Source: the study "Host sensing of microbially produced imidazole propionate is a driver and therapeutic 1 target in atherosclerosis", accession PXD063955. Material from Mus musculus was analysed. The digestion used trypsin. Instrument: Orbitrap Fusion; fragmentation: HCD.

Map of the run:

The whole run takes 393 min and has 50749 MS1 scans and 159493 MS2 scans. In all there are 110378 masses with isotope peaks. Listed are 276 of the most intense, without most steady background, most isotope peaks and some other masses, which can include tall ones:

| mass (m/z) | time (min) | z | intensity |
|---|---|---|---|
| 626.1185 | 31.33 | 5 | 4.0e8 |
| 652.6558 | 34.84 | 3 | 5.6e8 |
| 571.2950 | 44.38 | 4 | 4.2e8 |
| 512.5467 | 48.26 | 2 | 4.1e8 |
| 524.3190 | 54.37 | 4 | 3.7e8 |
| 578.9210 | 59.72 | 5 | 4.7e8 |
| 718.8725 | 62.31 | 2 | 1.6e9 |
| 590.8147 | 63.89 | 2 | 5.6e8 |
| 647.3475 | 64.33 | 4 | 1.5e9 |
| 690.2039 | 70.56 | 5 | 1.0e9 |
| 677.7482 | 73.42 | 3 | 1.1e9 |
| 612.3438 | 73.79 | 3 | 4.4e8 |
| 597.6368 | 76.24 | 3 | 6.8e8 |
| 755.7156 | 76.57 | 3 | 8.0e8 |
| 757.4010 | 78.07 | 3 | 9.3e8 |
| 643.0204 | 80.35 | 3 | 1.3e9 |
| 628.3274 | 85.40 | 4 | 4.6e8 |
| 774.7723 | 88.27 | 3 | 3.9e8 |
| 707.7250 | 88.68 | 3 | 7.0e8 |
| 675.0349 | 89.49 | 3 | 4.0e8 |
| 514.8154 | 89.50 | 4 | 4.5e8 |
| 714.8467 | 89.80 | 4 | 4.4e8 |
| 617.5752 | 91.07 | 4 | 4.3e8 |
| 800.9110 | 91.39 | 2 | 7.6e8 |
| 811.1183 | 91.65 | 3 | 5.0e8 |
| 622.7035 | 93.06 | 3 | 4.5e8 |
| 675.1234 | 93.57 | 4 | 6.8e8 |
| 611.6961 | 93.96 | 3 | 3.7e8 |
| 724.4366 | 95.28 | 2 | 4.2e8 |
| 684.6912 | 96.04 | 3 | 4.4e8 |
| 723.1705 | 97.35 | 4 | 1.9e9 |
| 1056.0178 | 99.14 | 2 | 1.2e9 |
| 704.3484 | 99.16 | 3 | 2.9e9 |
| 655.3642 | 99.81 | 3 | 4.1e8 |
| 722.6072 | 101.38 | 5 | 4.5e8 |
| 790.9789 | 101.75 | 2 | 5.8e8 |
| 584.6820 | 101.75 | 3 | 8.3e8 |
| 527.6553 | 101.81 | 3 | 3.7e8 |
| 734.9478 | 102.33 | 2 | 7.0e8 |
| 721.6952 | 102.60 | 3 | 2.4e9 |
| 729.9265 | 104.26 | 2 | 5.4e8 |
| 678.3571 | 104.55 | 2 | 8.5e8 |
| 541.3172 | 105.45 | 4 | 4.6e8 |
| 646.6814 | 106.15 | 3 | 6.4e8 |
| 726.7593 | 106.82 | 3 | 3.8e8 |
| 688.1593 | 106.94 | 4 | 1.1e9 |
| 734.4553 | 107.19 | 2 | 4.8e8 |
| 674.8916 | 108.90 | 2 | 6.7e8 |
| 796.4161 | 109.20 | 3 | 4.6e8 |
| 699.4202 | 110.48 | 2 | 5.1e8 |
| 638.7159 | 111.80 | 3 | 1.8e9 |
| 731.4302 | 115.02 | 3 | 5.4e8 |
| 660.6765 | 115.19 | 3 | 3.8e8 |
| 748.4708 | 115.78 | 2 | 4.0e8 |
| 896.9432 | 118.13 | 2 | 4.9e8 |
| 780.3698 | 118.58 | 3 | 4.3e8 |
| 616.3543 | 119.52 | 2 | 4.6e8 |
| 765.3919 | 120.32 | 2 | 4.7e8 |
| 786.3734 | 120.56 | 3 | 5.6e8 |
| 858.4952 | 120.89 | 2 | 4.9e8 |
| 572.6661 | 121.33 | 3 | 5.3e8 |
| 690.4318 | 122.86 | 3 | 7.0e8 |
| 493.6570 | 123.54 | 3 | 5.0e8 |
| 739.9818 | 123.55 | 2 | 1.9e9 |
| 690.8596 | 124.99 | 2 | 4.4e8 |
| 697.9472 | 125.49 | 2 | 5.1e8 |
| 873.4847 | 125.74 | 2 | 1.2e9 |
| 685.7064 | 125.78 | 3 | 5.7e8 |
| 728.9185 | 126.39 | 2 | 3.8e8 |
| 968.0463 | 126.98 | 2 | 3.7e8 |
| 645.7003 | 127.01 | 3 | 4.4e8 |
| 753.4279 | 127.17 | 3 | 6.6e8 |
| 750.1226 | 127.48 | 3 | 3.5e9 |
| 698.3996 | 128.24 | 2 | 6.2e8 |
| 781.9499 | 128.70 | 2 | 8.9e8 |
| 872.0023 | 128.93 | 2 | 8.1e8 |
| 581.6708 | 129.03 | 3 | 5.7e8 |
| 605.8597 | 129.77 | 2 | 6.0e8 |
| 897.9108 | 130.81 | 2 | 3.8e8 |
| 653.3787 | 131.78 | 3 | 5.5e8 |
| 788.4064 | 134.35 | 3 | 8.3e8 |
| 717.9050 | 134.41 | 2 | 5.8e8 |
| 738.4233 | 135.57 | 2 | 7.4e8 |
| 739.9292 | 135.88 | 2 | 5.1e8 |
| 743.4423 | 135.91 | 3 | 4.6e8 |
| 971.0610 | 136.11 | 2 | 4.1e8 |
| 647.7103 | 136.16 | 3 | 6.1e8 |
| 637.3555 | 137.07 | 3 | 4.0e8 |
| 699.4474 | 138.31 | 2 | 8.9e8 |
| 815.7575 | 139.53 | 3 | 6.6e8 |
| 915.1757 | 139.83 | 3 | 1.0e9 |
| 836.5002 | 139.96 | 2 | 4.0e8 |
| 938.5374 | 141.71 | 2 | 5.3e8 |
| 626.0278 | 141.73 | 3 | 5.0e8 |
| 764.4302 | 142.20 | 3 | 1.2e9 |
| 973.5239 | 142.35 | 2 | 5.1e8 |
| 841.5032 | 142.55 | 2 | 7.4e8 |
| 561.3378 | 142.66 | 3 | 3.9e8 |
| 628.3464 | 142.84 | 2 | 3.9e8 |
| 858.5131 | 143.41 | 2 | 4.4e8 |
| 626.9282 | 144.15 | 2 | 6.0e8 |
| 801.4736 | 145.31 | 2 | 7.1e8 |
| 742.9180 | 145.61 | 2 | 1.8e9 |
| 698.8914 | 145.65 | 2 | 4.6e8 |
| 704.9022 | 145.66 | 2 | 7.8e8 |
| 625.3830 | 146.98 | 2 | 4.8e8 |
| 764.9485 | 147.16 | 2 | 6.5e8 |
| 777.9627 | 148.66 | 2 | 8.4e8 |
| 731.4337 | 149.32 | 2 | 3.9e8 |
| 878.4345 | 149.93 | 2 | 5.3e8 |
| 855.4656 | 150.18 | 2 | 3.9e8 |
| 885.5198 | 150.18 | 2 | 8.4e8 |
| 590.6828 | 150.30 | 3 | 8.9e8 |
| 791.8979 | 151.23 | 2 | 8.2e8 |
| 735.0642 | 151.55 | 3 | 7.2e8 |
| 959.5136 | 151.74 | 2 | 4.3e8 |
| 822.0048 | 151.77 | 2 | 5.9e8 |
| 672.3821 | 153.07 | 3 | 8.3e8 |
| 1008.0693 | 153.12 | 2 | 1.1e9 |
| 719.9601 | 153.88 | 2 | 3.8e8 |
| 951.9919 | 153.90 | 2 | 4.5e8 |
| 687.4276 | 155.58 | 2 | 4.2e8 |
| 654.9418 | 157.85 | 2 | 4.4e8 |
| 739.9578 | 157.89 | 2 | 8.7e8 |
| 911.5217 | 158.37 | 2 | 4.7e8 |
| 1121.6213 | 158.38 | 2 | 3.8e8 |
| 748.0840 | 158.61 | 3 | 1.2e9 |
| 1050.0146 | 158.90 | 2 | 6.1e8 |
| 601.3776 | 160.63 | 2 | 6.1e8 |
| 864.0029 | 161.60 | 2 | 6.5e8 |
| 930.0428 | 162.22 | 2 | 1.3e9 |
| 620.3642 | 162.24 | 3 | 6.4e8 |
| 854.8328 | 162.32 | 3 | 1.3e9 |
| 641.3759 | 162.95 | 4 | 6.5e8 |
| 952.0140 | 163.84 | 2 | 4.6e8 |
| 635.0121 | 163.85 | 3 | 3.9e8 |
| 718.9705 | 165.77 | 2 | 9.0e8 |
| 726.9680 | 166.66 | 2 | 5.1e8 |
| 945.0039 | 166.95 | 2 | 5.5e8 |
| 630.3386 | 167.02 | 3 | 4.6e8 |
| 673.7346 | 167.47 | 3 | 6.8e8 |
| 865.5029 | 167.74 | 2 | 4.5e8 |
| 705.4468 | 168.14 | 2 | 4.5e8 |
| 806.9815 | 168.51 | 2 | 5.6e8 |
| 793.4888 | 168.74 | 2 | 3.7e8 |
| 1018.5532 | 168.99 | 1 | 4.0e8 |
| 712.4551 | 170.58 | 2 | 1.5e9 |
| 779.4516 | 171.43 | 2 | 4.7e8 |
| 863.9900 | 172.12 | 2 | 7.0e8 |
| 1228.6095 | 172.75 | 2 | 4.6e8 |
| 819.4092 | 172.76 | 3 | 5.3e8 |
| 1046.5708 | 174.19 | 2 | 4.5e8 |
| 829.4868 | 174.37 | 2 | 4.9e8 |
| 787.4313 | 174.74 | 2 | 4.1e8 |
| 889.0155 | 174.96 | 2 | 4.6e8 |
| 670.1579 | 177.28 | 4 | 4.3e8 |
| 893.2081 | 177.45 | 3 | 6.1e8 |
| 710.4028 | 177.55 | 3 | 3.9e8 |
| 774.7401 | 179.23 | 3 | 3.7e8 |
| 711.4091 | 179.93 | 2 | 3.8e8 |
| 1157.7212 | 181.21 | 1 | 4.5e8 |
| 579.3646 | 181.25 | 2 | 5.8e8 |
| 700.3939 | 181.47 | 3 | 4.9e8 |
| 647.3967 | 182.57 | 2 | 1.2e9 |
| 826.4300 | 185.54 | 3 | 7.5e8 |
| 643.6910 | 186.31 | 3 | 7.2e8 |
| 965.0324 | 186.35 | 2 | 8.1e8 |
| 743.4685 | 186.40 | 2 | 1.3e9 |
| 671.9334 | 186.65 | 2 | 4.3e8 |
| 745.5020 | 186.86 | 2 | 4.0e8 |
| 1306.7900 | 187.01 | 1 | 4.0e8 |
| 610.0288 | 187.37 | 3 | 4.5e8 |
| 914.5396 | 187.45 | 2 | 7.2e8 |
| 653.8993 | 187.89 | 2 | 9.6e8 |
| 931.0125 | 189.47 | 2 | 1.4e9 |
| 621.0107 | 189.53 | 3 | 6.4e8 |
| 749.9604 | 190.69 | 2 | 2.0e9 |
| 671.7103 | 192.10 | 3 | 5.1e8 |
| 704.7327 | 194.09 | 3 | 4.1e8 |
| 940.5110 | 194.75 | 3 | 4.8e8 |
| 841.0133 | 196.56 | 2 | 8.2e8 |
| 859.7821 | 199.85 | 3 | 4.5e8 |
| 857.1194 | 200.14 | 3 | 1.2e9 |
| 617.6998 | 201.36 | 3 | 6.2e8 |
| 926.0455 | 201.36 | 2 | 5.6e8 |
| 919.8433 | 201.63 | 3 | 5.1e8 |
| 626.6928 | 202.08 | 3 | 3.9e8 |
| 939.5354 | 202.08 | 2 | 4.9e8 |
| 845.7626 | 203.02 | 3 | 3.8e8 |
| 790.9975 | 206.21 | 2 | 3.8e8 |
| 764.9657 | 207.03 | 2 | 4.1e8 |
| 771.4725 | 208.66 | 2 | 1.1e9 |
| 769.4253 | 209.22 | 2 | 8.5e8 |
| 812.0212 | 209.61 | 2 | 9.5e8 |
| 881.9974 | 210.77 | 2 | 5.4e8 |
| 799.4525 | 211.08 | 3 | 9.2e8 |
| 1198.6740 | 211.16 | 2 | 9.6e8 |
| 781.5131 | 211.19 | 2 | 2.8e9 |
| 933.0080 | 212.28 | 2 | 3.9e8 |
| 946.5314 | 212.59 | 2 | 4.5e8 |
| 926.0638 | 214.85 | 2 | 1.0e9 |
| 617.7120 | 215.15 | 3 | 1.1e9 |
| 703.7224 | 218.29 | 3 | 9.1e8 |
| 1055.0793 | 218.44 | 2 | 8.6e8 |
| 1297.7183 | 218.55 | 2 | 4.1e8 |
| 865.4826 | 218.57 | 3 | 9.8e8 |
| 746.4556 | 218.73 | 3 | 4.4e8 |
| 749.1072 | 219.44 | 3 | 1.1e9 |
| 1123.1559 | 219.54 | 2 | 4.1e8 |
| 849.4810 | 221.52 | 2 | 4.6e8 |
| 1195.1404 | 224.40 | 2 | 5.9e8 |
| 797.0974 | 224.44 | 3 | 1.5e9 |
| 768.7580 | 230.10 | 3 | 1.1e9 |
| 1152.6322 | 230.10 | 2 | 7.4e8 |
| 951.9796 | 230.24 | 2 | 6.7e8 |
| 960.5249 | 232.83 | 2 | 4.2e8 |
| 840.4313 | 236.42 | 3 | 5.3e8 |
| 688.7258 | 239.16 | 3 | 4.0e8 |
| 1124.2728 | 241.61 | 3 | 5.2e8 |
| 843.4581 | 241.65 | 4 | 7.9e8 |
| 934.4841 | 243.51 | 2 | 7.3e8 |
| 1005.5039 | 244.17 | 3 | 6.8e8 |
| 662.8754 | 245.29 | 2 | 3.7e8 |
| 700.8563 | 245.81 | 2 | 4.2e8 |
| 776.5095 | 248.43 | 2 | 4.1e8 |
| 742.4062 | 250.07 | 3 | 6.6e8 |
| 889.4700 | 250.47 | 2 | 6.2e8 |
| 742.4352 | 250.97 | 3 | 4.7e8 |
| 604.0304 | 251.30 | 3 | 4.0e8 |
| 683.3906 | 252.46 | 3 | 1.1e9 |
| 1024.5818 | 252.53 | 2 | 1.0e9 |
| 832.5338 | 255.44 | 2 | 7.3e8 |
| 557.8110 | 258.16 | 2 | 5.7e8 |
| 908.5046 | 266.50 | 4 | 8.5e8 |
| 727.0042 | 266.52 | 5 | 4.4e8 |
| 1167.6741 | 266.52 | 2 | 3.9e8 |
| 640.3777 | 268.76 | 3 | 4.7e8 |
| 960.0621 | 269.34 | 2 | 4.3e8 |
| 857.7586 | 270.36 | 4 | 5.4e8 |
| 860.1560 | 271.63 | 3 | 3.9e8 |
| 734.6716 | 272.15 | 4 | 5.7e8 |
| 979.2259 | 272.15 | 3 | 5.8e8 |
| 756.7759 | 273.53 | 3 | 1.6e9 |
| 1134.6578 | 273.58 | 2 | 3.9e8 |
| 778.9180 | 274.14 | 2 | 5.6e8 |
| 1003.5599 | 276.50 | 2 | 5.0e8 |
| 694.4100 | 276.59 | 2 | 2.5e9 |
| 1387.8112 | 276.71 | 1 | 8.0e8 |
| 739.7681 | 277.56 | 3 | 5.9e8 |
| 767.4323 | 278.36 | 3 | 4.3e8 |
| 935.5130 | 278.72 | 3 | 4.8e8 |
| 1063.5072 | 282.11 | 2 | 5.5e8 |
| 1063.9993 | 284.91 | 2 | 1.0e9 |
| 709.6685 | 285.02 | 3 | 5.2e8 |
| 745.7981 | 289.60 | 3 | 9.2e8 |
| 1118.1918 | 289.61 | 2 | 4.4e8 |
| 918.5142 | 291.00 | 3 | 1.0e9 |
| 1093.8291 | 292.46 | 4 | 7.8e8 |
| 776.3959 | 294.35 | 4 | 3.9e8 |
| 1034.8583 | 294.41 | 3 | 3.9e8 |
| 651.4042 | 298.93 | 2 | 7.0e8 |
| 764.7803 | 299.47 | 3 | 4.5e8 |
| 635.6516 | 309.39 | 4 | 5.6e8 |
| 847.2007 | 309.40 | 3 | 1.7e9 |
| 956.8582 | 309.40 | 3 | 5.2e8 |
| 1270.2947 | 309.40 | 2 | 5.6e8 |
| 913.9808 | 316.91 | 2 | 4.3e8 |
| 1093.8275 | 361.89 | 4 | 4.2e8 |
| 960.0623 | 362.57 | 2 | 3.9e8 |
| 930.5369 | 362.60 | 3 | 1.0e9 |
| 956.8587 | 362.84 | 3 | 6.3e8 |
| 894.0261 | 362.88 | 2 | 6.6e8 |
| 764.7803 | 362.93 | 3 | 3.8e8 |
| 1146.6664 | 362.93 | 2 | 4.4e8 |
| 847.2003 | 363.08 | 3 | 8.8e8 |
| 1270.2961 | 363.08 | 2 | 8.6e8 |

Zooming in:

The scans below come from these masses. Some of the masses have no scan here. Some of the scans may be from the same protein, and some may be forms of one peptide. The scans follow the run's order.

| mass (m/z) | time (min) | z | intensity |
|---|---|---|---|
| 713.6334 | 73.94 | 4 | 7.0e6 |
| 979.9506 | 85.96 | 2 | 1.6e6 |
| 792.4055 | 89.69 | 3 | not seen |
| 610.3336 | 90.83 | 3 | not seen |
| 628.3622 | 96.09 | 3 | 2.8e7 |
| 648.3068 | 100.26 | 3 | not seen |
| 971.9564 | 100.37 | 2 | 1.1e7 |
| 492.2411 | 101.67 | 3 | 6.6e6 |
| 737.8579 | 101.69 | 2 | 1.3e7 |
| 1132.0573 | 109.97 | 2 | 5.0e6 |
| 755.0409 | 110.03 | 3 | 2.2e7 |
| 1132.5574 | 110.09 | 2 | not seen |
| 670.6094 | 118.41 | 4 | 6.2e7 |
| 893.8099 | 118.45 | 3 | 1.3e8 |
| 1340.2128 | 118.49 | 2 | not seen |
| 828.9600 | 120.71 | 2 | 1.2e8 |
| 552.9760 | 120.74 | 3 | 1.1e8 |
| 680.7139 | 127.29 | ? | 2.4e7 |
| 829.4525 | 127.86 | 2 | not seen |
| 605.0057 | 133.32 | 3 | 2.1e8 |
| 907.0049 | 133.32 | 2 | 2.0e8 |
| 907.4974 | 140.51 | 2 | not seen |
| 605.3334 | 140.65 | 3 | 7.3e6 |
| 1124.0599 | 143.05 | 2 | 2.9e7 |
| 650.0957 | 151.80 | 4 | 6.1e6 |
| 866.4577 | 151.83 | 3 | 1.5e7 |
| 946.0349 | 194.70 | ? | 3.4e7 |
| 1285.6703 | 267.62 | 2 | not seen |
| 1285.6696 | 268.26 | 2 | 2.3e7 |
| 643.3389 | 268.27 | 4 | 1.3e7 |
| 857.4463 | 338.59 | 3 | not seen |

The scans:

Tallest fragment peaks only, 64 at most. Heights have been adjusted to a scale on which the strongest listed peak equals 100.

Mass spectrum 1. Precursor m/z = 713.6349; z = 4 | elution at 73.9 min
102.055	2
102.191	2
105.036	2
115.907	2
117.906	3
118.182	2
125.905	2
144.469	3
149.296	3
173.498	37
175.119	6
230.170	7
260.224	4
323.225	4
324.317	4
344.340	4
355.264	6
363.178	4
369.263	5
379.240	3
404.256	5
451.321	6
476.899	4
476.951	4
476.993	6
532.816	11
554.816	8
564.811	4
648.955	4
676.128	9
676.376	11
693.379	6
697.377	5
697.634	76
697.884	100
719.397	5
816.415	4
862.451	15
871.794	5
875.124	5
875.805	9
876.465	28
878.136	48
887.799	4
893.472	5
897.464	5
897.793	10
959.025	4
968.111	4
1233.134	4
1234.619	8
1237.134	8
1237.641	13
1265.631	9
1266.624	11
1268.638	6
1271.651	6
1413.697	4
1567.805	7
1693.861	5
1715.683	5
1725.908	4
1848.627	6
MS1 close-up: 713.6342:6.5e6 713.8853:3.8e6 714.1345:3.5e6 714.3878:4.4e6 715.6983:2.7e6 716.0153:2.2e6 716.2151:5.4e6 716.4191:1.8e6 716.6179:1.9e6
Peptide: (+304.21)-K(+304.21)M(+15.99)EDGVGC(+57.02)LETAEEAK(+304.21)R
Est. probability: 0.90
Marked peaks: y1 at 175.119, y4²⁺ at 404.256, y7²⁺ at 554.816, y11 at 1567.805, y13²⁺ at 862.451, b1²⁺ at 369.263, b4²⁺ at 564.811, b10-H2O at 1725.908, precursor-CH4SO⁴⁺ at 697.634, immonium E at 102.055, precursor-CH4SO⁴⁺ 13C at 697.884

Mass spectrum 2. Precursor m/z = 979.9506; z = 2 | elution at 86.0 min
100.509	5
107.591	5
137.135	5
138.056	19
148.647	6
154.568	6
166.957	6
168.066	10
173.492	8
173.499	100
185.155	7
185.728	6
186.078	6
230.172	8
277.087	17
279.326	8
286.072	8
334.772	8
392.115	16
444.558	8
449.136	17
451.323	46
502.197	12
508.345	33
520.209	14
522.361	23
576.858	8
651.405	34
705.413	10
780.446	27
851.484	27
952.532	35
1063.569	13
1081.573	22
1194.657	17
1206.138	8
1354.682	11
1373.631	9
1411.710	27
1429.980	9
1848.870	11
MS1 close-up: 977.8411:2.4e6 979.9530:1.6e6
Peptide: M(+15.99)EDGVGC(+57.02)LETAEEAK(+304.21)
Est. probability: 0.99
Marked peaks: y1 at 451.323, y2 at 522.361, y3 at 651.405, y4 at 780.446, y5 at 851.484, y6 at 952.532, y7 at 1081.573, y8 at 1194.657, y9 at 1354.682, y10 at 1411.710, b2 at 277.087, b3 at 392.115, b4 at 449.136, y7-H2O at 1063.569

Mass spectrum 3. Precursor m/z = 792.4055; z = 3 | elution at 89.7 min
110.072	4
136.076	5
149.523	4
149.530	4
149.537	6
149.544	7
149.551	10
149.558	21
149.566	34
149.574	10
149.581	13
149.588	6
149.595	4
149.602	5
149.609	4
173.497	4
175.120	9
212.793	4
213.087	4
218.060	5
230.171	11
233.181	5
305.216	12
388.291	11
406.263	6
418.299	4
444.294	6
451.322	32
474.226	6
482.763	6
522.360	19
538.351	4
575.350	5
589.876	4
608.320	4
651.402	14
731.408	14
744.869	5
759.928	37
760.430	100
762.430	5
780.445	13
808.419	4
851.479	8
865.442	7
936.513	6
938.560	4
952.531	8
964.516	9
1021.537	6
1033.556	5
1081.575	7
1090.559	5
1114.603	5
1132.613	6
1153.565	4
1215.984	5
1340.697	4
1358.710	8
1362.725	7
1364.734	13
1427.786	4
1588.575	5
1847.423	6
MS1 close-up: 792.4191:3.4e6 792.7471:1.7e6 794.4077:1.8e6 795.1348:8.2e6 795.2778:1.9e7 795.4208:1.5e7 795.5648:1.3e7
Against scan 2, the neutral mass is about 416.31 Da heavier. The peaks in common include scan 2's y1, y2, y3, y4, y5, y6 and y7. Moved by the same mass: that scan's b3 to 808.419 (b4 here), b4 to 865.442 (b5 here).
Peptide: K(+304.21)MEDGVGC(+57.02)LETAEEAK(+304.21)
Est. probability: 0.95
Alternatives: (+304.21)-KMEDGVGC(+57.02)LETAEEAK(+304.21) (confidence 0.05)
Too few site-determining ions to place the modification firmly.
Marked peaks under the best match: y1 at 451.322, y2 at 522.360, y3 at 651.402, y4 at 780.445, y5 at 851.479, y6 at 952.531, y7 at 1081.575, b4 at 808.419, b5 at 865.442, b6 at 964.516, b6²⁺ at 482.763, b7 at 1021.537, y4-H2O at 762.430, a6 at 936.513, whole tag at 305.216

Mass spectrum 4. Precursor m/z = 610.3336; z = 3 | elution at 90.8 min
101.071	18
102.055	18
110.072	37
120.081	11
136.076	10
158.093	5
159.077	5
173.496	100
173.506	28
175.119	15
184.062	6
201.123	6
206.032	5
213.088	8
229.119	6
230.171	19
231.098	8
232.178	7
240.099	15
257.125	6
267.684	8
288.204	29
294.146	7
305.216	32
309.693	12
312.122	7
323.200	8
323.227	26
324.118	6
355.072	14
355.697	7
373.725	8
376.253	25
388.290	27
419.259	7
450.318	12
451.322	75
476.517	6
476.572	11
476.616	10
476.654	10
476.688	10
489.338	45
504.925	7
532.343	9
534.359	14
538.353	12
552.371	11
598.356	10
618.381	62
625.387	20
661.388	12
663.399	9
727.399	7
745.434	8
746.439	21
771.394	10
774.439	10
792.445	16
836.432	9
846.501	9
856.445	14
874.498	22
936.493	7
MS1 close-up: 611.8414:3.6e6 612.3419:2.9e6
Peptide: (+304.21)-ALEQQVEEM(+15.99)K(+304.21)
Est. probability: 0.90
Marked peaks: y1 at 451.322, y2 at 598.356, y3 at 727.399, y4 at 856.445, b1 at 376.253, b2 at 489.338, b3 at 618.381, b4 at 746.439, b5 at 874.498, y2-CH4SO at 534.359, y3-CH4SO at 663.399, y4-CH4SO at 792.445, a5 at 846.501, immonium Q at 101.071, immonium E at 102.055, whole tag at 305.216

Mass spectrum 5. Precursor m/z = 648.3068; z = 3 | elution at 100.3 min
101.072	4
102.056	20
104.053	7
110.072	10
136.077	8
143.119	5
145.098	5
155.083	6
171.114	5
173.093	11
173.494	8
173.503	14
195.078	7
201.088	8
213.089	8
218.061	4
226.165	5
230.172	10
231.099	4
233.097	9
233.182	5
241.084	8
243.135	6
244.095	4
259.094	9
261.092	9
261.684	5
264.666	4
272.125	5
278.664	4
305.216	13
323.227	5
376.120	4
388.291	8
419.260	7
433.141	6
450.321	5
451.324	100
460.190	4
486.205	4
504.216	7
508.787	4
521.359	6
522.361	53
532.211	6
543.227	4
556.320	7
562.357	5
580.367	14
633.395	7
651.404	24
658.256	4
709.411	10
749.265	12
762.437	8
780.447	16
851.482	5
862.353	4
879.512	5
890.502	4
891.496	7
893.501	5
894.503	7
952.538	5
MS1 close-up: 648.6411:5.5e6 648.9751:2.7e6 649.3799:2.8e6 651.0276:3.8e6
Relative to scan 2, the neutral mass is about 15.99 Da lighter. Recurring here: scan 2's y1, y2, y3, y4, y5 and y6. Shifted by that mass: that scan's b2 to 261.092, b3 to 376.120, b4 to 433.141.
Peptide: MEDGVGC(+57.02)LETAEEAK(+304.21)
Est. probability: 0.99
Marked peaks: y1 at 451.324, y1²⁺ at 226.165, y2 at 522.361, y2²⁺ at 261.684, y3 at 651.404, y4 at 780.447, y5 at 851.482, y6 at 952.538, b2 at 261.092, b3 at 376.120, b4 at 433.141, b5 at 532.211, b7 at 749.265, b8 at 862.353, y3-H2O at 633.395, y4-H2O at 762.437, a2 at 233.097, a5 at 504.216, int. TA-CO at 145.098, int. TA-H2O at 155.083, int. TA at 173.093, int. AE at 201.088, int. ET-H2O at 213.089, int. GC(+57.02) at 218.061, int. ET at 231.099, int. EE-H2O at 241.084, int. LE at 243.135, int. EE at 259.094, int. DGV at 272.125, int. GC(+57.02)LE at 460.190, immonium E at 102.056, immonium M at 104.053, whole tag at 305.216

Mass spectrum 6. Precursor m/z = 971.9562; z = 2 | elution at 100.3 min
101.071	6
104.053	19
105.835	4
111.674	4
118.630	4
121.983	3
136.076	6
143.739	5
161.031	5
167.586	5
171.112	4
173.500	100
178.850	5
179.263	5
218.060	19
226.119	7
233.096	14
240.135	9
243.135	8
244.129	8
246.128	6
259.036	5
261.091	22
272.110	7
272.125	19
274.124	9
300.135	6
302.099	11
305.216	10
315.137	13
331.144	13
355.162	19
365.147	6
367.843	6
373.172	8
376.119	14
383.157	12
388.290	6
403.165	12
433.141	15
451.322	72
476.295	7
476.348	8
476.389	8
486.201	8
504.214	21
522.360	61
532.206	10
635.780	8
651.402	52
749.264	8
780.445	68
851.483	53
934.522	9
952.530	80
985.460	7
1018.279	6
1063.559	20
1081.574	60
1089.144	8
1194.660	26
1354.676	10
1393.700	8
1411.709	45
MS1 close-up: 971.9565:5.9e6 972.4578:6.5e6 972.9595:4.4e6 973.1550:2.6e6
Same neutral mass as scan 5, in a different charge state and at about the same time. Shared peaks include that scan's b5, b7, y1, y2, y3, y4, y5 and y6.
Peptide: MEDGVGC(+57.02)LETAEEAK(+304.21)
Est. probability: 0.99
Marked peaks: y1 at 451.322, y2 at 522.360, y3 at 651.402, y4 at 780.445, y5 at 851.483, y6 at 952.530, y7 at 1081.574, y8 at 1194.660, y10 at 1411.709, b2 at 261.091, b3 at 376.119, b4 at 433.141, b5 at 532.206, b7 at 749.264, y6-H2O at 934.522, y7-H2O at 1063.559, y10-H2O at 1393.700, a2 at 233.096, a5 at 504.214, int. GC(+57.02) at 218.060, int. LE at 243.135, int. C(+57.02)L-CO at 246.128, int. DGV at 272.125, int. C(+57.02)L at 274.124, int. EDG at 302.099, int. GC(+57.02)L at 331.144, int. C(+57.02)LE at 403.165, immonium M at 104.053, whole tag at 305.216

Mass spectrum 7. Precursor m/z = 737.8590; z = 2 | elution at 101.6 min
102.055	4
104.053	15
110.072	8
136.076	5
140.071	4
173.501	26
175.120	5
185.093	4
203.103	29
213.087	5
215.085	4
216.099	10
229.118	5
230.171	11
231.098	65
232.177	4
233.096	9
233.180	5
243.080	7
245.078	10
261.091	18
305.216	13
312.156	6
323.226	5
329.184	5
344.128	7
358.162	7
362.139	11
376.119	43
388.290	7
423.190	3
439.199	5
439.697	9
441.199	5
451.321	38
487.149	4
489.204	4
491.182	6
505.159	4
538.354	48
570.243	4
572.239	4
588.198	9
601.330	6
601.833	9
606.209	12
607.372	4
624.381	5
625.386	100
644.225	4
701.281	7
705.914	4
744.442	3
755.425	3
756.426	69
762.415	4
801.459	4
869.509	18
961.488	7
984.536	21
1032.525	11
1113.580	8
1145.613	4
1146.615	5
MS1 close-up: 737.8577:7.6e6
Peptide: TEMEDLMSSK(+304.21)
Est. probability: 0.99
Marked peaks: y1 at 451.321, y2 at 538.354, y3 at 625.386, y4 at 756.426, y5 at 869.509, y6 at 984.536, y7 at 1113.580, b2 at 231.098, b3 at 362.139, b4 at 491.182, b5 at 606.209, y3-H2O at 607.372, b2-H2O at 213.087, b3-H2O at 344.128, b5-H2O at 588.198, b6-H2O at 701.281, a2 at 203.103, int. DL at 229.118, int. EM-CO at 233.096, int. EM-H2O at 243.080, int. ED at 245.078, int. EM at 261.091, int. EDL at 358.162, int. MED at 376.119, int. MEDL at 489.204, int. EMED at 505.159, immonium E at 102.055, immonium M at 104.053, whole tag at 305.216

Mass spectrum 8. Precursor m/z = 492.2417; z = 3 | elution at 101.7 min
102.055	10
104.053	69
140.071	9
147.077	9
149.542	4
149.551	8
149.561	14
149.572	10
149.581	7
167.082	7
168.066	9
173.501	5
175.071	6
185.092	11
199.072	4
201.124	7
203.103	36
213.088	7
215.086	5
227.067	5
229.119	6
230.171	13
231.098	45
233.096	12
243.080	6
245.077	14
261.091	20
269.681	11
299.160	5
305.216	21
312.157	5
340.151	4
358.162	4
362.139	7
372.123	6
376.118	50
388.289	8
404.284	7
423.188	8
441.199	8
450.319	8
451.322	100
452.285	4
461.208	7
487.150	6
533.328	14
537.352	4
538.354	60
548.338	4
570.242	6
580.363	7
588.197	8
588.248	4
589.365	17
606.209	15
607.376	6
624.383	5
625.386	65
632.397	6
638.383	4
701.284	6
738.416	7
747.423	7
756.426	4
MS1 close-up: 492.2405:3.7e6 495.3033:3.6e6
The same neutral mass as scan 7, at another charge and at about the same time. Recurring here: scan 7's b2, b3, b5, y1, y2, y3 and y4.
Peptide: TEMEDLMSSK(+304.21)
Est. probability: 0.99
Marked peaks: y1 at 451.322, y2 at 538.354, y2²⁺ at 269.681, y3 at 625.386, y4 at 756.426, b2 at 231.098, b3 at 362.139, b5 at 606.209, y3-H2O at 607.376, y4-H2O at 738.416, b2-H2O at 213.088, b5-H2O at 588.197, b6-H2O at 701.284, a2 at 203.103, int. SS-CO at 147.077, int. SS at 175.071, int. DL-CO at 201.124, int. ED-H2O at 227.067, int. DL at 229.119, int. EM-CO at 233.096, int. EM-H2O at 243.080, int. ED at 245.077, int. EM at 261.091, int. EDL-H2O at 340.151, int. EDL at 358.162, int. MED at 376.118, immonium E at 102.055, immonium M at 104.053, whole tag at 305.216

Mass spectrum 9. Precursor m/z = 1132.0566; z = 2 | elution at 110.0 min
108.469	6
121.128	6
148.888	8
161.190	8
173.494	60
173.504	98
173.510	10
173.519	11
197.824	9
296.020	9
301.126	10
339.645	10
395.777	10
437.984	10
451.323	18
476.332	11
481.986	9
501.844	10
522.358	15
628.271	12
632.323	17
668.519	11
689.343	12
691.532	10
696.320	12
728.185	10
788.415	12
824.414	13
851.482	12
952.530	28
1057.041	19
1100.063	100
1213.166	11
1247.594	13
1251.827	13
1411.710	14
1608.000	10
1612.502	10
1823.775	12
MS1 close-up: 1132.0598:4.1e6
Relative to scan 2, this peptide measures about 304.21 Da heavier. The peaks in common include that scan's y1, y2, y5, y6 and y10. Moved by the same mass: that scan's b3 to 696.320.
Peptide: (+304.21)-M(+15.99)EDGVGC(+57.02)LETAEEAK(+304.21)
Est. probability: 0.90
Marked peaks: y1 at 451.323, y2 at 522.358, y5 at 851.482, y6 at 952.530, y10 at 1411.710, b3 at 696.320, b3-CH4SO at 632.323, b4-CH4SO at 689.343, b5-CH4SO at 788.415, b9-CH4SO at 1247.594, precursor-CH4SO²⁺ at 1100.063

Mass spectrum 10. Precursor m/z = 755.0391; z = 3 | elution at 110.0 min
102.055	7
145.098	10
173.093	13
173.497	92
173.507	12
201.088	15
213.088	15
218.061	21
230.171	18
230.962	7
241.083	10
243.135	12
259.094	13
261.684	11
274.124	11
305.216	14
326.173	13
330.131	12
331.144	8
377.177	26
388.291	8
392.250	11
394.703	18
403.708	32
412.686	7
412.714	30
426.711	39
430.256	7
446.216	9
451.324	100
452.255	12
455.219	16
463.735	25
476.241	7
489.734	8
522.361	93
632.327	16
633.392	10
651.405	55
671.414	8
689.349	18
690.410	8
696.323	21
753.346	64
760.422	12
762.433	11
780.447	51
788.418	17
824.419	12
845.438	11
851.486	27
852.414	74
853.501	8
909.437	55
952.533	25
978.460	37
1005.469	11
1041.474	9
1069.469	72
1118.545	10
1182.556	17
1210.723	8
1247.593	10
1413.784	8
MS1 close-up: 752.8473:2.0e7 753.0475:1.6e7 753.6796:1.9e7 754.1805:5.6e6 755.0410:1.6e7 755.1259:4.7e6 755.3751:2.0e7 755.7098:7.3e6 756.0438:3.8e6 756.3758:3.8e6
The same neutral mass as scan 9, at another charge and at about the same time. Shared peaks include that scan's b3, y1, y2, y5 and y6.
Peptide: (+304.21)-M(+15.99)EDGVGC(+57.02)LETAEEAK(+304.21)
Est. probability: 0.99
Marked peaks: y1 at 451.324, y2 at 522.361, y2²⁺ at 261.684, y3 at 651.405, y4 at 780.447, y5 at 851.486, y6 at 952.533, b1 at 452.255, b3 at 696.323, b4 at 753.346, b5 at 852.414, b6 at 909.437, b7 at 1069.469, b8 at 1182.556, y3-H2O at 633.392, y4-H2O at 762.433, b3-CH4SO at 632.327, b4-CH4SO at 689.349, b5-CH4SO at 788.418, b6-CH4SO at 845.438, b7-CH4SO at 1005.469, b9-CH4SO at 1247.593, a5 at 824.419, a7 at 1041.474, int. TA-CO at 145.098, int. TA at 173.093, int. AE at 201.088, int. GC(+57.02) at 218.061, int. EE-H2O at 241.083, int. LE at 243.135, int. EE at 259.094, int. C(+57.02)L at 274.124, int. AEE at 330.131, int. GC(+57.02)L at 331.144, immonium E at 102.055, whole tag at 305.216

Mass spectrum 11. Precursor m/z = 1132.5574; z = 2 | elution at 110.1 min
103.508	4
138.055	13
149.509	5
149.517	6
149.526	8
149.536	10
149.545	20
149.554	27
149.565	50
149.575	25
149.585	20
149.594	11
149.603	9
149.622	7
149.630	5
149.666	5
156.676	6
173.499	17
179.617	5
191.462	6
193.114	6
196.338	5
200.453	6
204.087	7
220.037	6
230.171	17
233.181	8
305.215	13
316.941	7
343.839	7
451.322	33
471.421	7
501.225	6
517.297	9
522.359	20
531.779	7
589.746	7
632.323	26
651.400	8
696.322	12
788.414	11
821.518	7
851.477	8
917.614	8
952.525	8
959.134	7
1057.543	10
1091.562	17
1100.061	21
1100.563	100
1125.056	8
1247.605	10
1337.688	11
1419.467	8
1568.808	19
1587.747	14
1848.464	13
Peptide: (+304.21)-M(+15.99)EDGVGC(+57.02)LETAEEAK(+304.21) with an M+1 precursor
Est. probability: 0.90
Marked peaks: y1 at 451.322, y2 at 522.359, y3 at 651.400, y5 at 851.477, y6 at 952.525, b3 at 696.322, b2-CH4SO at 517.297, b3-CH4SO at 632.323, b5-CH4SO at 788.414, precursor-CH4SO²⁺ at 1100.061, whole tag at 305.215, precursor-CH4SO²⁺ 13C at 1100.563

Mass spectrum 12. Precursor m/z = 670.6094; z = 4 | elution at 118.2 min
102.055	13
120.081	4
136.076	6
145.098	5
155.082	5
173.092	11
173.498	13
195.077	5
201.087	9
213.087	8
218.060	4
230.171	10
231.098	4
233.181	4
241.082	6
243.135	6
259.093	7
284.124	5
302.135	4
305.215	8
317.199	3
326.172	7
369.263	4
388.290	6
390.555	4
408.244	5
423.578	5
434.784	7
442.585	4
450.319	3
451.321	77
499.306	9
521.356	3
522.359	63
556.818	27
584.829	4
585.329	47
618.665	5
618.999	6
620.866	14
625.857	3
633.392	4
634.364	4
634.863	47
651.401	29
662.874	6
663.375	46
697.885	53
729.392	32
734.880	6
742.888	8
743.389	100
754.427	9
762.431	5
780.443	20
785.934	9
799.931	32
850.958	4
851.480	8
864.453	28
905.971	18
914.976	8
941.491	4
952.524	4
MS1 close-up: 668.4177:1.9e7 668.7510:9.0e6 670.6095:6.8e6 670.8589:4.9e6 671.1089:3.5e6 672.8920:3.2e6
Compared with scan 3, the neutral mass is about 304.21 Da heavier. Recurring here: scan 3's y1, y2, y3, y4, y5 and y6. Moved by the same mass, divided by the ion's charge: that scan's b6²⁺ to 634.863.
Peptide: (+304.21)-K(+304.21)MEDGVGC(+57.02)LETAEEAK(+304.21)
Est. probability: 0.99
Marked peaks: y1 at 451.321, y2 at 522.359, y3 at 651.401, y4 at 780.443, y5 at 851.480, y6 at 952.524, b1²⁺ at 369.263, b2²⁺ at 434.784, b3²⁺ at 499.306, b4²⁺ at 556.818, b5²⁺ at 585.329, b6²⁺ at 634.863, b7²⁺ at 663.375, b8²⁺ at 743.389, b9²⁺ at 799.931, b10²⁺ at 864.453, b11²⁺ at 914.976, y3-H2O at 633.392, y3-H2O²⁺ at 317.199, y4-H2O at 762.431, b6-H2O²⁺ at 625.857, b8-NH3²⁺ at 734.880, b11-H2O²⁺ at 905.971, b12-H2O²⁺ at 941.491, int. TA-CO at 145.098, int. TA-H2O at 155.082, int. TA at 173.092, int. AE at 201.087, int. ET-H2O at 213.087, int. GC(+57.02) at 218.060, int. ET at 231.098, int. EE-H2O at 241.082, int. LE at 243.135, int. EE at 259.093, int. ETA-H2O at 284.124, int. ETA at 302.135, immonium E at 102.055, whole tag at 305.215

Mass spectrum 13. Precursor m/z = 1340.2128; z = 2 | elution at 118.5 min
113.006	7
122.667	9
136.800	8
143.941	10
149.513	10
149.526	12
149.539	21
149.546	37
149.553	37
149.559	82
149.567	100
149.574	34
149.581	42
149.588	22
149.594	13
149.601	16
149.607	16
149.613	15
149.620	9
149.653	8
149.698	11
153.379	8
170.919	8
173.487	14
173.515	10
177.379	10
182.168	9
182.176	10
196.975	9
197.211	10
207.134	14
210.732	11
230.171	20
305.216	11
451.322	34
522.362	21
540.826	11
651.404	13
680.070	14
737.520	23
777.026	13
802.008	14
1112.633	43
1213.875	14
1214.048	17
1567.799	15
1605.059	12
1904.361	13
The same neutral mass as scan 12, at another charge and at about the same time. Shared peaks include scan 12's y1, y2 and y3.
Peptide: (+304.21)-K(+304.21)MEDGVGC(+57.02)LETAEEAK(+304.21)
Est. probability: 0.90
Marked peaks: y1 at 451.322, y2 at 522.362, y3 at 651.404, y12 at 1567.799, b1 at 737.520, b4 at 1112.633, whole tag at 305.216

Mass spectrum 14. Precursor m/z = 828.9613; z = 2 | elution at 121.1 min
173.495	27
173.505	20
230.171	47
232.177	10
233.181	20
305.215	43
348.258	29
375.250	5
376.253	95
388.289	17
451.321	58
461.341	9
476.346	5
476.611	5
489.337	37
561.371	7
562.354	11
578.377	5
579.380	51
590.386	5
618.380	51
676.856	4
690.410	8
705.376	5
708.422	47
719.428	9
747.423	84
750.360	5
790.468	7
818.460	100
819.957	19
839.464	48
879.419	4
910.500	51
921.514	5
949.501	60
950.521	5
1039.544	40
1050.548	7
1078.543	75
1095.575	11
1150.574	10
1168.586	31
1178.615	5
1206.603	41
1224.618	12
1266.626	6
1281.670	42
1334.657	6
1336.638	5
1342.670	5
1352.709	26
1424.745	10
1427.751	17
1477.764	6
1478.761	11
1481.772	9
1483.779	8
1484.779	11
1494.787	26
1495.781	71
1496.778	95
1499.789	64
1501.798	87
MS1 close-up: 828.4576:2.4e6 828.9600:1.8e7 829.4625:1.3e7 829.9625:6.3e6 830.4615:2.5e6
Peptide: (+304.21)-ALEEAMEQK(+304.21)
Est. probability: 0.99
Marked peaks: y1 at 451.321, y2 at 579.380, y3 at 708.422, y4 at 839.464, y5 at 910.500, y6 at 1039.544, y7 at 1168.586, y8 at 1281.670, b1 at 376.253, b2 at 489.337, b3 at 618.380, b4 at 747.423, b5 at 818.460, b6 at 949.501, b7 at 1078.543, b8 at 1206.603, y2-H2O at 561.371, y2-NH3 at 562.354, y3-H2O at 690.410, y7-H2O at 1150.574, a1 at 348.258, a2 at 461.341, a3 at 590.386, a4 at 719.428, a5 at 790.468, a7 at 1050.548, a8 at 1178.615, precursor-H2O²⁺ at 819.957, whole tag at 305.215

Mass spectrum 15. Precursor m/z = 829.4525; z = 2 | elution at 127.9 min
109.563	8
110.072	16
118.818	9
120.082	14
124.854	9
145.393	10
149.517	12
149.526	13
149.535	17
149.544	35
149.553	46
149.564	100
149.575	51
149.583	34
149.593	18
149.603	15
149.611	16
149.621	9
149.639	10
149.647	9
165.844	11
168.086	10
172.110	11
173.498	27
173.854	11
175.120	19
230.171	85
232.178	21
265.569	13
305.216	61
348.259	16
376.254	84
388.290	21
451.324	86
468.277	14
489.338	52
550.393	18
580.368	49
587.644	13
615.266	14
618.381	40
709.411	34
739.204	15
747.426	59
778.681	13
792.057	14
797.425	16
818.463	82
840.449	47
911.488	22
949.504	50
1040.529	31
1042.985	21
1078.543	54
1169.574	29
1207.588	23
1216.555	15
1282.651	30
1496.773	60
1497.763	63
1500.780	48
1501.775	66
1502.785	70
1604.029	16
Against scan 14, the neutral mass is about 0.98 Da heavier. The peaks in common include scan 14's b1, b2, b3, b4, b5, b6, b7 and y1. Shifted by that mass: that scan's b8 to 1207.588, y2 to 580.368, y3 to 709.411, y4 to 840.449, y5 to 911.488.
Peptide: (+304.21)-ALEEAMEQ(+0.98)K(+304.21)
Est. probability: 0.99
Marked peaks: y1 at 451.324, y2 at 580.368, y3 at 709.411, y4 at 840.449, y5 at 911.488, y6 at 1040.529, y7 at 1169.574, y8 at 1282.651, b1 at 376.254, b2 at 489.338, b3 at 618.381, b4 at 747.426, b5 at 818.463, b6 at 949.504, b7 at 1078.543, b8 at 1207.588, a1 at 348.259, whole tag at 305.216

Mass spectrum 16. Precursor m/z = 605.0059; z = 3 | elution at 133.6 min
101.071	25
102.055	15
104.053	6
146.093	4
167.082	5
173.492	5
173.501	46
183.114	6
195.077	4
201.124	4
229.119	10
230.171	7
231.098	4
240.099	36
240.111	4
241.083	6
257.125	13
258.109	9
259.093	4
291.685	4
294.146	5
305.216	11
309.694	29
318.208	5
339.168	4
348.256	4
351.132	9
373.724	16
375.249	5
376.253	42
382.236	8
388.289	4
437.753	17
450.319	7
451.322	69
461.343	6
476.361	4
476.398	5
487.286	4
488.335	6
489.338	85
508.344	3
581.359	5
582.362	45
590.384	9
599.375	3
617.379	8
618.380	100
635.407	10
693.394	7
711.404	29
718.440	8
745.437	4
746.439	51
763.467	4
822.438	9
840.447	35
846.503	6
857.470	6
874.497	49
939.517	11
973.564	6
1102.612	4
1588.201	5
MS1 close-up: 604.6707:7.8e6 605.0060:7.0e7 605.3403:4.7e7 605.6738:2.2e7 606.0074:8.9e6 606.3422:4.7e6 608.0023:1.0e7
Compared with scan 4, the neutral mass is about 15.98 Da lighter. The peaks in common include scan 4's b1, b2, b3, b4, b5 and y1. Shifted by that mass: that scan's y2 to 582.362, y3 to 711.404, y4 to 840.447.
Peptide: (+304.21)-ALEQQVEEMK(+304.21)
Est. probability: 0.99
Marked peaks: y1 at 451.322, y2 at 582.362, y2²⁺ at 291.685, y3 at 711.404, y4 at 840.447, y5 at 939.517, b1 at 376.253, b2 at 489.338, b3 at 618.380, b4 at 746.439, b5 at 874.497, b6 at 973.564, b7 at 1102.612, y3-H2O at 693.394, y4-H2O at 822.438, b5-NH3 at 857.470, a1 at 348.256, a2 at 461.343, a3 at 590.384, a4 at 718.440, a5 at 846.503, int. VE-CO at 201.124, int. VE at 229.119, int. EE-CO at 231.098, int. EQ-H2O at 240.099, int. EE-H2O at 241.083, int. QQ at 257.125, int. EQ at 258.109, int. EE at 259.093, immonium Q at 101.071, immonium E at 102.055, immonium M at 104.053, whole tag at 305.216

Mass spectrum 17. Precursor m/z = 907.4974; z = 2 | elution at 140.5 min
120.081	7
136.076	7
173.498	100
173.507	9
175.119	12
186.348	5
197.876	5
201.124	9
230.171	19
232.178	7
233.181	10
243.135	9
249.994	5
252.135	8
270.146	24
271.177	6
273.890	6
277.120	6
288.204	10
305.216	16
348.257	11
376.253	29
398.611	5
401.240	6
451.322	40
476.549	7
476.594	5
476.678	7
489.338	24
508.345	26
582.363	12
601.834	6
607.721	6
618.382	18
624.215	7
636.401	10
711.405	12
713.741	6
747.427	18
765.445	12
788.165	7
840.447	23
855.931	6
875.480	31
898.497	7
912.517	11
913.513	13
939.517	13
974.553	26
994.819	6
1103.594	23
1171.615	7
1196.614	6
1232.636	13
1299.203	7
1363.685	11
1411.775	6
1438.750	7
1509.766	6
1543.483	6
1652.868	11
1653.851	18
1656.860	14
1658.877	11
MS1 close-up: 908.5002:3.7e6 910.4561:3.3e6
Against scan 16, this peptide measures about 0.98 Da heavier. Recurring here: that scan's b1, b2, b3, y1, y2, y3, y4 and y5. Moved by the same mass: scan 16's b4 to 747.427, b5 to 875.480, b6 to 974.553, b7 to 1103.594.
Peptide: (+304.21)-ALEQ(+0.98)QVEEMK(+304.21)
Est. probability: 0.95
Marked peaks: y1 at 451.322, y2 at 582.363, y3 at 711.405, y4 at 840.447, y5 at 939.517, y7 at 1196.614, y9 at 1438.750, b1 at 376.253, b2 at 489.338, b3 at 618.382, b4 at 747.427, b5 at 875.480, b6 at 974.553, b7 at 1103.594, b8 at 1232.636, b9 at 1363.685, a1 at 348.257, precursor-H2O²⁺ at 898.497, whole tag at 305.216

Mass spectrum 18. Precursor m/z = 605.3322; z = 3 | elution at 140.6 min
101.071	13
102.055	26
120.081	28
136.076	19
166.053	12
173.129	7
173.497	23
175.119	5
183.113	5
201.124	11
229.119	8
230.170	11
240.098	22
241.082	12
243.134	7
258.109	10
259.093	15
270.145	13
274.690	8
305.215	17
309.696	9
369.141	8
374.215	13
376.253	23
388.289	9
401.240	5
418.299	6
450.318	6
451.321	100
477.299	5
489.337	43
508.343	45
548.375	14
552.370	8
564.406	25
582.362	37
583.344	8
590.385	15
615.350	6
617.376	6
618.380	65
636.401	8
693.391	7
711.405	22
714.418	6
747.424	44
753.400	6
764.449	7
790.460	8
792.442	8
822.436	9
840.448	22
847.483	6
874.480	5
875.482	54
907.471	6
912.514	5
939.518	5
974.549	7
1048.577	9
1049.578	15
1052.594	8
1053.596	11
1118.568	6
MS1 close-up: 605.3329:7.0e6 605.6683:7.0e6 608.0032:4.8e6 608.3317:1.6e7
Same neutral mass as scan 17, at another charge and at about the same time. Recurring here: scan 17's b4, b5, b6, y1, y2, y3, y4 and y5.
Peptide: (+304.21)-ALEQ(+0.98)QVEEMK(+304.21)
Est. probability: 0.99
Marked peaks: y1 at 451.321, y2 at 582.362, y3 at 711.405, y4 at 840.448, y5 at 939.518, b1 at 376.253, b2 at 489.337, b3 at 618.380, b4 at 747.424, b5 at 875.482, b6 at 974.549, y3-H2O at 693.391, y4-H2O at 822.436, a3 at 590.385, a5 at 847.483, int. VE-CO at 201.124, int. VE at 229.119, int. EQ(+0.98)-H2O at 241.082, int. LE at 243.134, int. Q(+0.98)Q at 258.109, int. EQ(+0.98) at 259.093, immonium Q at 101.071, immonium E at 102.055, whole tag at 305.215

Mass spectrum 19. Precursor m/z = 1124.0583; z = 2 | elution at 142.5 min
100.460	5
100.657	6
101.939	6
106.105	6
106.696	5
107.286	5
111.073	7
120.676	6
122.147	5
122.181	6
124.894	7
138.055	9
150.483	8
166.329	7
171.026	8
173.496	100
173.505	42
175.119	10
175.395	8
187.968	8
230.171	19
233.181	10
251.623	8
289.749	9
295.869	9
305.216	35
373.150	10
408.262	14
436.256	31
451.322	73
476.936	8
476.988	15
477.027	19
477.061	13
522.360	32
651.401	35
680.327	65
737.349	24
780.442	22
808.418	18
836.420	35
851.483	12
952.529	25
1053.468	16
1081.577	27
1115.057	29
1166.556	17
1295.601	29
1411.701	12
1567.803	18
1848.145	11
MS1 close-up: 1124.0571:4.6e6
Relative to scan 5, this peptide measures about 304.20 Da heavier. Recurring here: that scan's y1, y2, y3, y4, y5 and y6. Moved by the same mass: that scan's b3 to 680.327, b4 to 737.349, b5 to 836.420, b7 to 1053.468, b8 to 1166.556.
Peptide: (+304.21)-MEDGVGC(+57.02)LETAEEAK(+304.21)
Est. probability: 0.99
Marked peaks: y1 at 451.322, y2 at 522.360, y3 at 651.401, y4 at 780.442, y5 at 851.483, y6 at 952.529, y7 at 1081.577, y10 at 1411.701, y12 at 1567.803, b1 at 436.256, b3 at 680.327, b4 at 737.349, b5 at 836.420, b7 at 1053.468, b8 at 1166.556, b9 at 1295.601, a1 at 408.262, a5 at 808.418, precursor-H2O²⁺ at 1115.057, whole tag at 305.216

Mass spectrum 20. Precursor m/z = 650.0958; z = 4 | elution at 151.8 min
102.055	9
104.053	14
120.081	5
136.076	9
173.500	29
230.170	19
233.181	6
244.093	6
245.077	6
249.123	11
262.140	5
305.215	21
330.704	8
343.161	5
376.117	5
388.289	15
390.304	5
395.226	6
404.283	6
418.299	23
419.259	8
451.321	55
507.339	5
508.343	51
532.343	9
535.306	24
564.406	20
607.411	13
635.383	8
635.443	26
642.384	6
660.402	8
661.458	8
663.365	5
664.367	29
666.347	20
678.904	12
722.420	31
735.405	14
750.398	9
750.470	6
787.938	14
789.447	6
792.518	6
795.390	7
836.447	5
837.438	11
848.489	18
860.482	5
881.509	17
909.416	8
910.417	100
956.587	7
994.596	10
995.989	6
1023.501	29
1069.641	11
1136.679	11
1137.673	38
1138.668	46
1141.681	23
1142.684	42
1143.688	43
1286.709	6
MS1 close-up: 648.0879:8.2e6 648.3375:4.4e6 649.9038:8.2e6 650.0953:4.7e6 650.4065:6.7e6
Peptide: (+304.21)-TEMEDLMSSK(+304.21)DDVGK(+304.21)
Est. probability: 0.99
Marked peaks: y1 at 451.321, y2 at 508.343, y3 at 607.411, y6²⁺ at 635.383, y7²⁺ at 678.904, y8²⁺ at 722.420, y9²⁺ at 787.938, b2 at 535.306, b3 at 666.347, b4 at 795.390, b5 at 910.417, b6 at 1023.501, b12²⁺ at 995.989, int. MED at 376.117, int. K(+304.21)DD at 663.365, int. SK(+304.21)DD at 750.398, immonium E at 102.055, immonium M at 104.053, whole tag at 305.215

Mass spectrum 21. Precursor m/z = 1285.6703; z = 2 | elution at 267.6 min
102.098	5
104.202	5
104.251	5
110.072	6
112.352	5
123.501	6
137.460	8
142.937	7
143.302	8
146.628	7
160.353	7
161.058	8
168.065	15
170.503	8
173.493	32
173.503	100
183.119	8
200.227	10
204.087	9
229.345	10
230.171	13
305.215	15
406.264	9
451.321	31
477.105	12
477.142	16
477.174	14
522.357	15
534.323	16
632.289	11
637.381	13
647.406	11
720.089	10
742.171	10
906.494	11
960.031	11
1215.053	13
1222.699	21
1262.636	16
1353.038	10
Peptide: (+304.21)-TQLEELEDELQATEDAK(+304.21)
Est. probability: 0.90
Marked peaks: y1 at 451.321, y2 at 522.357, y3 at 637.381, b1 at 406.264, b2 at 534.323, b3 at 647.406, b8 at 1262.636, whole tag at 305.215

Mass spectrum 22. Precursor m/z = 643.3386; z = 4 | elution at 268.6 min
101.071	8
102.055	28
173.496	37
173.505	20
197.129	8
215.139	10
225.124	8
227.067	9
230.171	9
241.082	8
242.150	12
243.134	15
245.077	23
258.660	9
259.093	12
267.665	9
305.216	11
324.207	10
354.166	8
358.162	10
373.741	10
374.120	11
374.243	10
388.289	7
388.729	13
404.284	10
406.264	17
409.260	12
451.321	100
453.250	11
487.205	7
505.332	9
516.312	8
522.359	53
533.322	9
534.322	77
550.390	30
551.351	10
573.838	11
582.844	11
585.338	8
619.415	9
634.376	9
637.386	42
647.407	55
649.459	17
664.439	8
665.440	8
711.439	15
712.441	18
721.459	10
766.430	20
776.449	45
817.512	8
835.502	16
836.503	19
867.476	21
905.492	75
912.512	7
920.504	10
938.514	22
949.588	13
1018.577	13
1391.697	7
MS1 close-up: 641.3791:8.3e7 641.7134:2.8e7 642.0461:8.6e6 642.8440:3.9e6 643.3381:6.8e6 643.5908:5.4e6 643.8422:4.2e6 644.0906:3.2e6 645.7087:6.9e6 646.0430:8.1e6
The same neutral mass as scan 21, in a different charge state. Recurring here: scan 21's b1, b2, b3, y1, y2 and y3.
Peptide: (+304.21)-TQLEELEDELQATEDAK(+304.21)
Est. probability: 0.99
Marked peaks: y1 at 451.321, y2 at 522.359, y3 at 637.386, y4 at 766.430, y5 at 867.476, y6 at 938.514, b1 at 406.264, b2 at 534.322, b3 at 647.407, b4 at 776.449, b5 at 905.492, b6 at 1018.577, b9 at 1391.697, y2-NH3 at 505.332, y6-H2O at 920.504, b2-H2O at 516.312, a3 at 619.415, int. LE-CO at 215.139, int. LE-H2O at 225.124, int. ED-H2O at 227.067, int. EE-H2O at 241.082, int. QL at 242.150, int. LE at 243.134, int. ED at 245.077, int. EE at 259.093, int. LED at 358.162, int. EDE at 374.120, int. ELED at 487.205, immonium Q at 101.071, immonium E at 102.055, whole tag at 305.216

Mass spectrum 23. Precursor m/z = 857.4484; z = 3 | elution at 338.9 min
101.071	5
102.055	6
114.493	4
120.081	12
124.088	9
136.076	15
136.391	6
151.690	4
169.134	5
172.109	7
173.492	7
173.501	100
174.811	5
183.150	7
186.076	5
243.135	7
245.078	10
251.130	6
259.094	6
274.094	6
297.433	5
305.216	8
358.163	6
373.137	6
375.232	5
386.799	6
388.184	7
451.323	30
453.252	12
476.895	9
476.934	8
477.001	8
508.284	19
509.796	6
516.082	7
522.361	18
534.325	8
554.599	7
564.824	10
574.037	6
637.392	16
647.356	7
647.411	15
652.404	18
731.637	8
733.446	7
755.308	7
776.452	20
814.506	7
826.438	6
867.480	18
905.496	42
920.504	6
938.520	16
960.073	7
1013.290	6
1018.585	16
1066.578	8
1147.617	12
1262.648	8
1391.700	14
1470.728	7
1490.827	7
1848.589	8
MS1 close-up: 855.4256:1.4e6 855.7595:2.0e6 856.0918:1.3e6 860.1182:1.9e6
The same neutral mass as scan 22, in a different charge state, but 70 min later. Recurring here: that scan's b5, b6, b9, y1, y2, y3, y5 and y6.
Peptide: (+304.21)-TQLEELEDELQATEDAK(+304.21)
Est. probability: 0.99
Marked peaks: y1 at 451.323, y2 at 522.361, y3 at 637.392, y5 at 867.480, y6 at 938.520, y7 at 1066.578, b2 at 534.325, b3 at 647.411, b4 at 776.452, b5 at 905.496, b6 at 1018.585, b7 at 1147.617, b8 at 1262.648, b9 at 1391.700, y6-H2O at 920.504, int. LED at 358.163, immonium Q at 101.071, immonium E at 102.055, whole tag at 305.216

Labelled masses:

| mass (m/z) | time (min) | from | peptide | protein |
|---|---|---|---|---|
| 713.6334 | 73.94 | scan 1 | (+304.21)-K(+304.21)M(+15.99)EDGVGC(+57.02)LETAEEAK(+304.21)R | Myh9 |
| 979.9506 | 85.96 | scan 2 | M(+15.99)EDGVGC(+57.02)LETAEEAK(+304.21) | Myh9 |
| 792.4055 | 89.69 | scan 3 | K(+304.21)MEDGVGC(+57.02)LETAEEAK(+304.21) (site uncertain) | Myh9 |
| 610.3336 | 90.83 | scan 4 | (+304.21)-ALEQQVEEM(+15.99)K(+304.21) | Myh9 |
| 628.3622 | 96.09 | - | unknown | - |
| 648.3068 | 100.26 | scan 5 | MEDGVGC(+57.02)LETAEEAK(+304.21) | Myh9 |
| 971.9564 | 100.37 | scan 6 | MEDGVGC(+57.02)LETAEEAK(+304.21) | Myh9 |
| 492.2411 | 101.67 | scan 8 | TEMEDLMSSK(+304.21) | Myh9 |
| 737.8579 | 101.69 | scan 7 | TEMEDLMSSK(+304.21) | Myh9 |
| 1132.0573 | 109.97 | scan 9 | (+304.21)-M(+15.99)EDGVGC(+57.02)LETAEEAK(+304.21) | Myh9 |
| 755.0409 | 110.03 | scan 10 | (+304.21)-M(+15.99)EDGVGC(+57.02)LETAEEAK(+304.21) | Myh9 |
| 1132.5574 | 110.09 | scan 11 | (+304.21)-M(+15.99)EDGVGC(+57.02)LETAEEAK(+304.21) with an M+1 precursor | Myh9 |
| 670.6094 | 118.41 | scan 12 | (+304.21)-K(+304.21)MEDGVGC(+57.02)LETAEEAK(+304.21) | Myh9 |
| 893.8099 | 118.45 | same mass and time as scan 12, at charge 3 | (+304.21)-K(+304.21)MEDGVGC(+57.02)LETAEEAK(+304.21) | Myh9 |
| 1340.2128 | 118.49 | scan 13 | (+304.21)-K(+304.21)MEDGVGC(+57.02)LETAEEAK(+304.21) | Myh9 |
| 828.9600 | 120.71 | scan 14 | (+304.21)-ALEEAMEQK(+304.21) | Myh9 |
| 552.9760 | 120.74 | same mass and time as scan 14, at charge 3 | (+304.21)-ALEEAMEQK(+304.21) | Myh9 |
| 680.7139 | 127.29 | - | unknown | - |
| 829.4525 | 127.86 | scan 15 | (+304.21)-ALEEAMEQ(+0.98)K(+304.21) | Myh9 |
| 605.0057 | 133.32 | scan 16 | (+304.21)-ALEQQVEEMK(+304.21) | Myh9 |
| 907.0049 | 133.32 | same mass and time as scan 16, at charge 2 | (+304.21)-ALEQQVEEMK(+304.21) | Myh9 |
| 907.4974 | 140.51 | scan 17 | (+304.21)-ALEQ(+0.98)QVEEMK(+304.21) | Myh9 |
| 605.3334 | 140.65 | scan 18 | (+304.21)-ALEQ(+0.98)QVEEMK(+304.21) | Myh9 |
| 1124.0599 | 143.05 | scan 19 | (+304.21)-MEDGVGC(+57.02)LETAEEAK(+304.21) | Myh9 |
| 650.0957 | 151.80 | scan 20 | (+304.21)-TEMEDLMSSK(+304.21)DDVGK(+304.21) | Myh9 |
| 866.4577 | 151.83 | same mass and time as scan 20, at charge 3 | (+304.21)-TEMEDLMSSK(+304.21)DDVGK(+304.21) | Myh9 |
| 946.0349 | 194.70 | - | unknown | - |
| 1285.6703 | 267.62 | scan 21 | (+304.21)-TQLEELEDELQATEDAK(+304.21) | Myh9 (or a close relative) |
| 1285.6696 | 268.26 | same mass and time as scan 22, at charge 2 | (+304.21)-TQLEELEDELQATEDAK(+304.21) | Myh9 (or a close relative) |
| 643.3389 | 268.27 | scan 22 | (+304.21)-TQLEELEDELQATEDAK(+304.21) | Myh9 (or a close relative) |
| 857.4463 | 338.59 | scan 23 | (+304.21)-TQLEELEDELQATEDAK(+304.21) | Myh9 (or a close relative) |

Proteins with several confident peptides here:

- Scans 1, 2, 3, 4, 5, 6, 7, 8, 9, 10, 11, 12, 13, 14, 15, 16, 17, 18, 19, 20, 21, 22 and 23: 8 peptides of Myosin-9 (Myh9, Q8VDD5). These scans cover residues 1372-1388, 1484-1492, 1504-1518 and 1529-1555 of its 1960 residues. 1 of the peptides could also come from a close relative.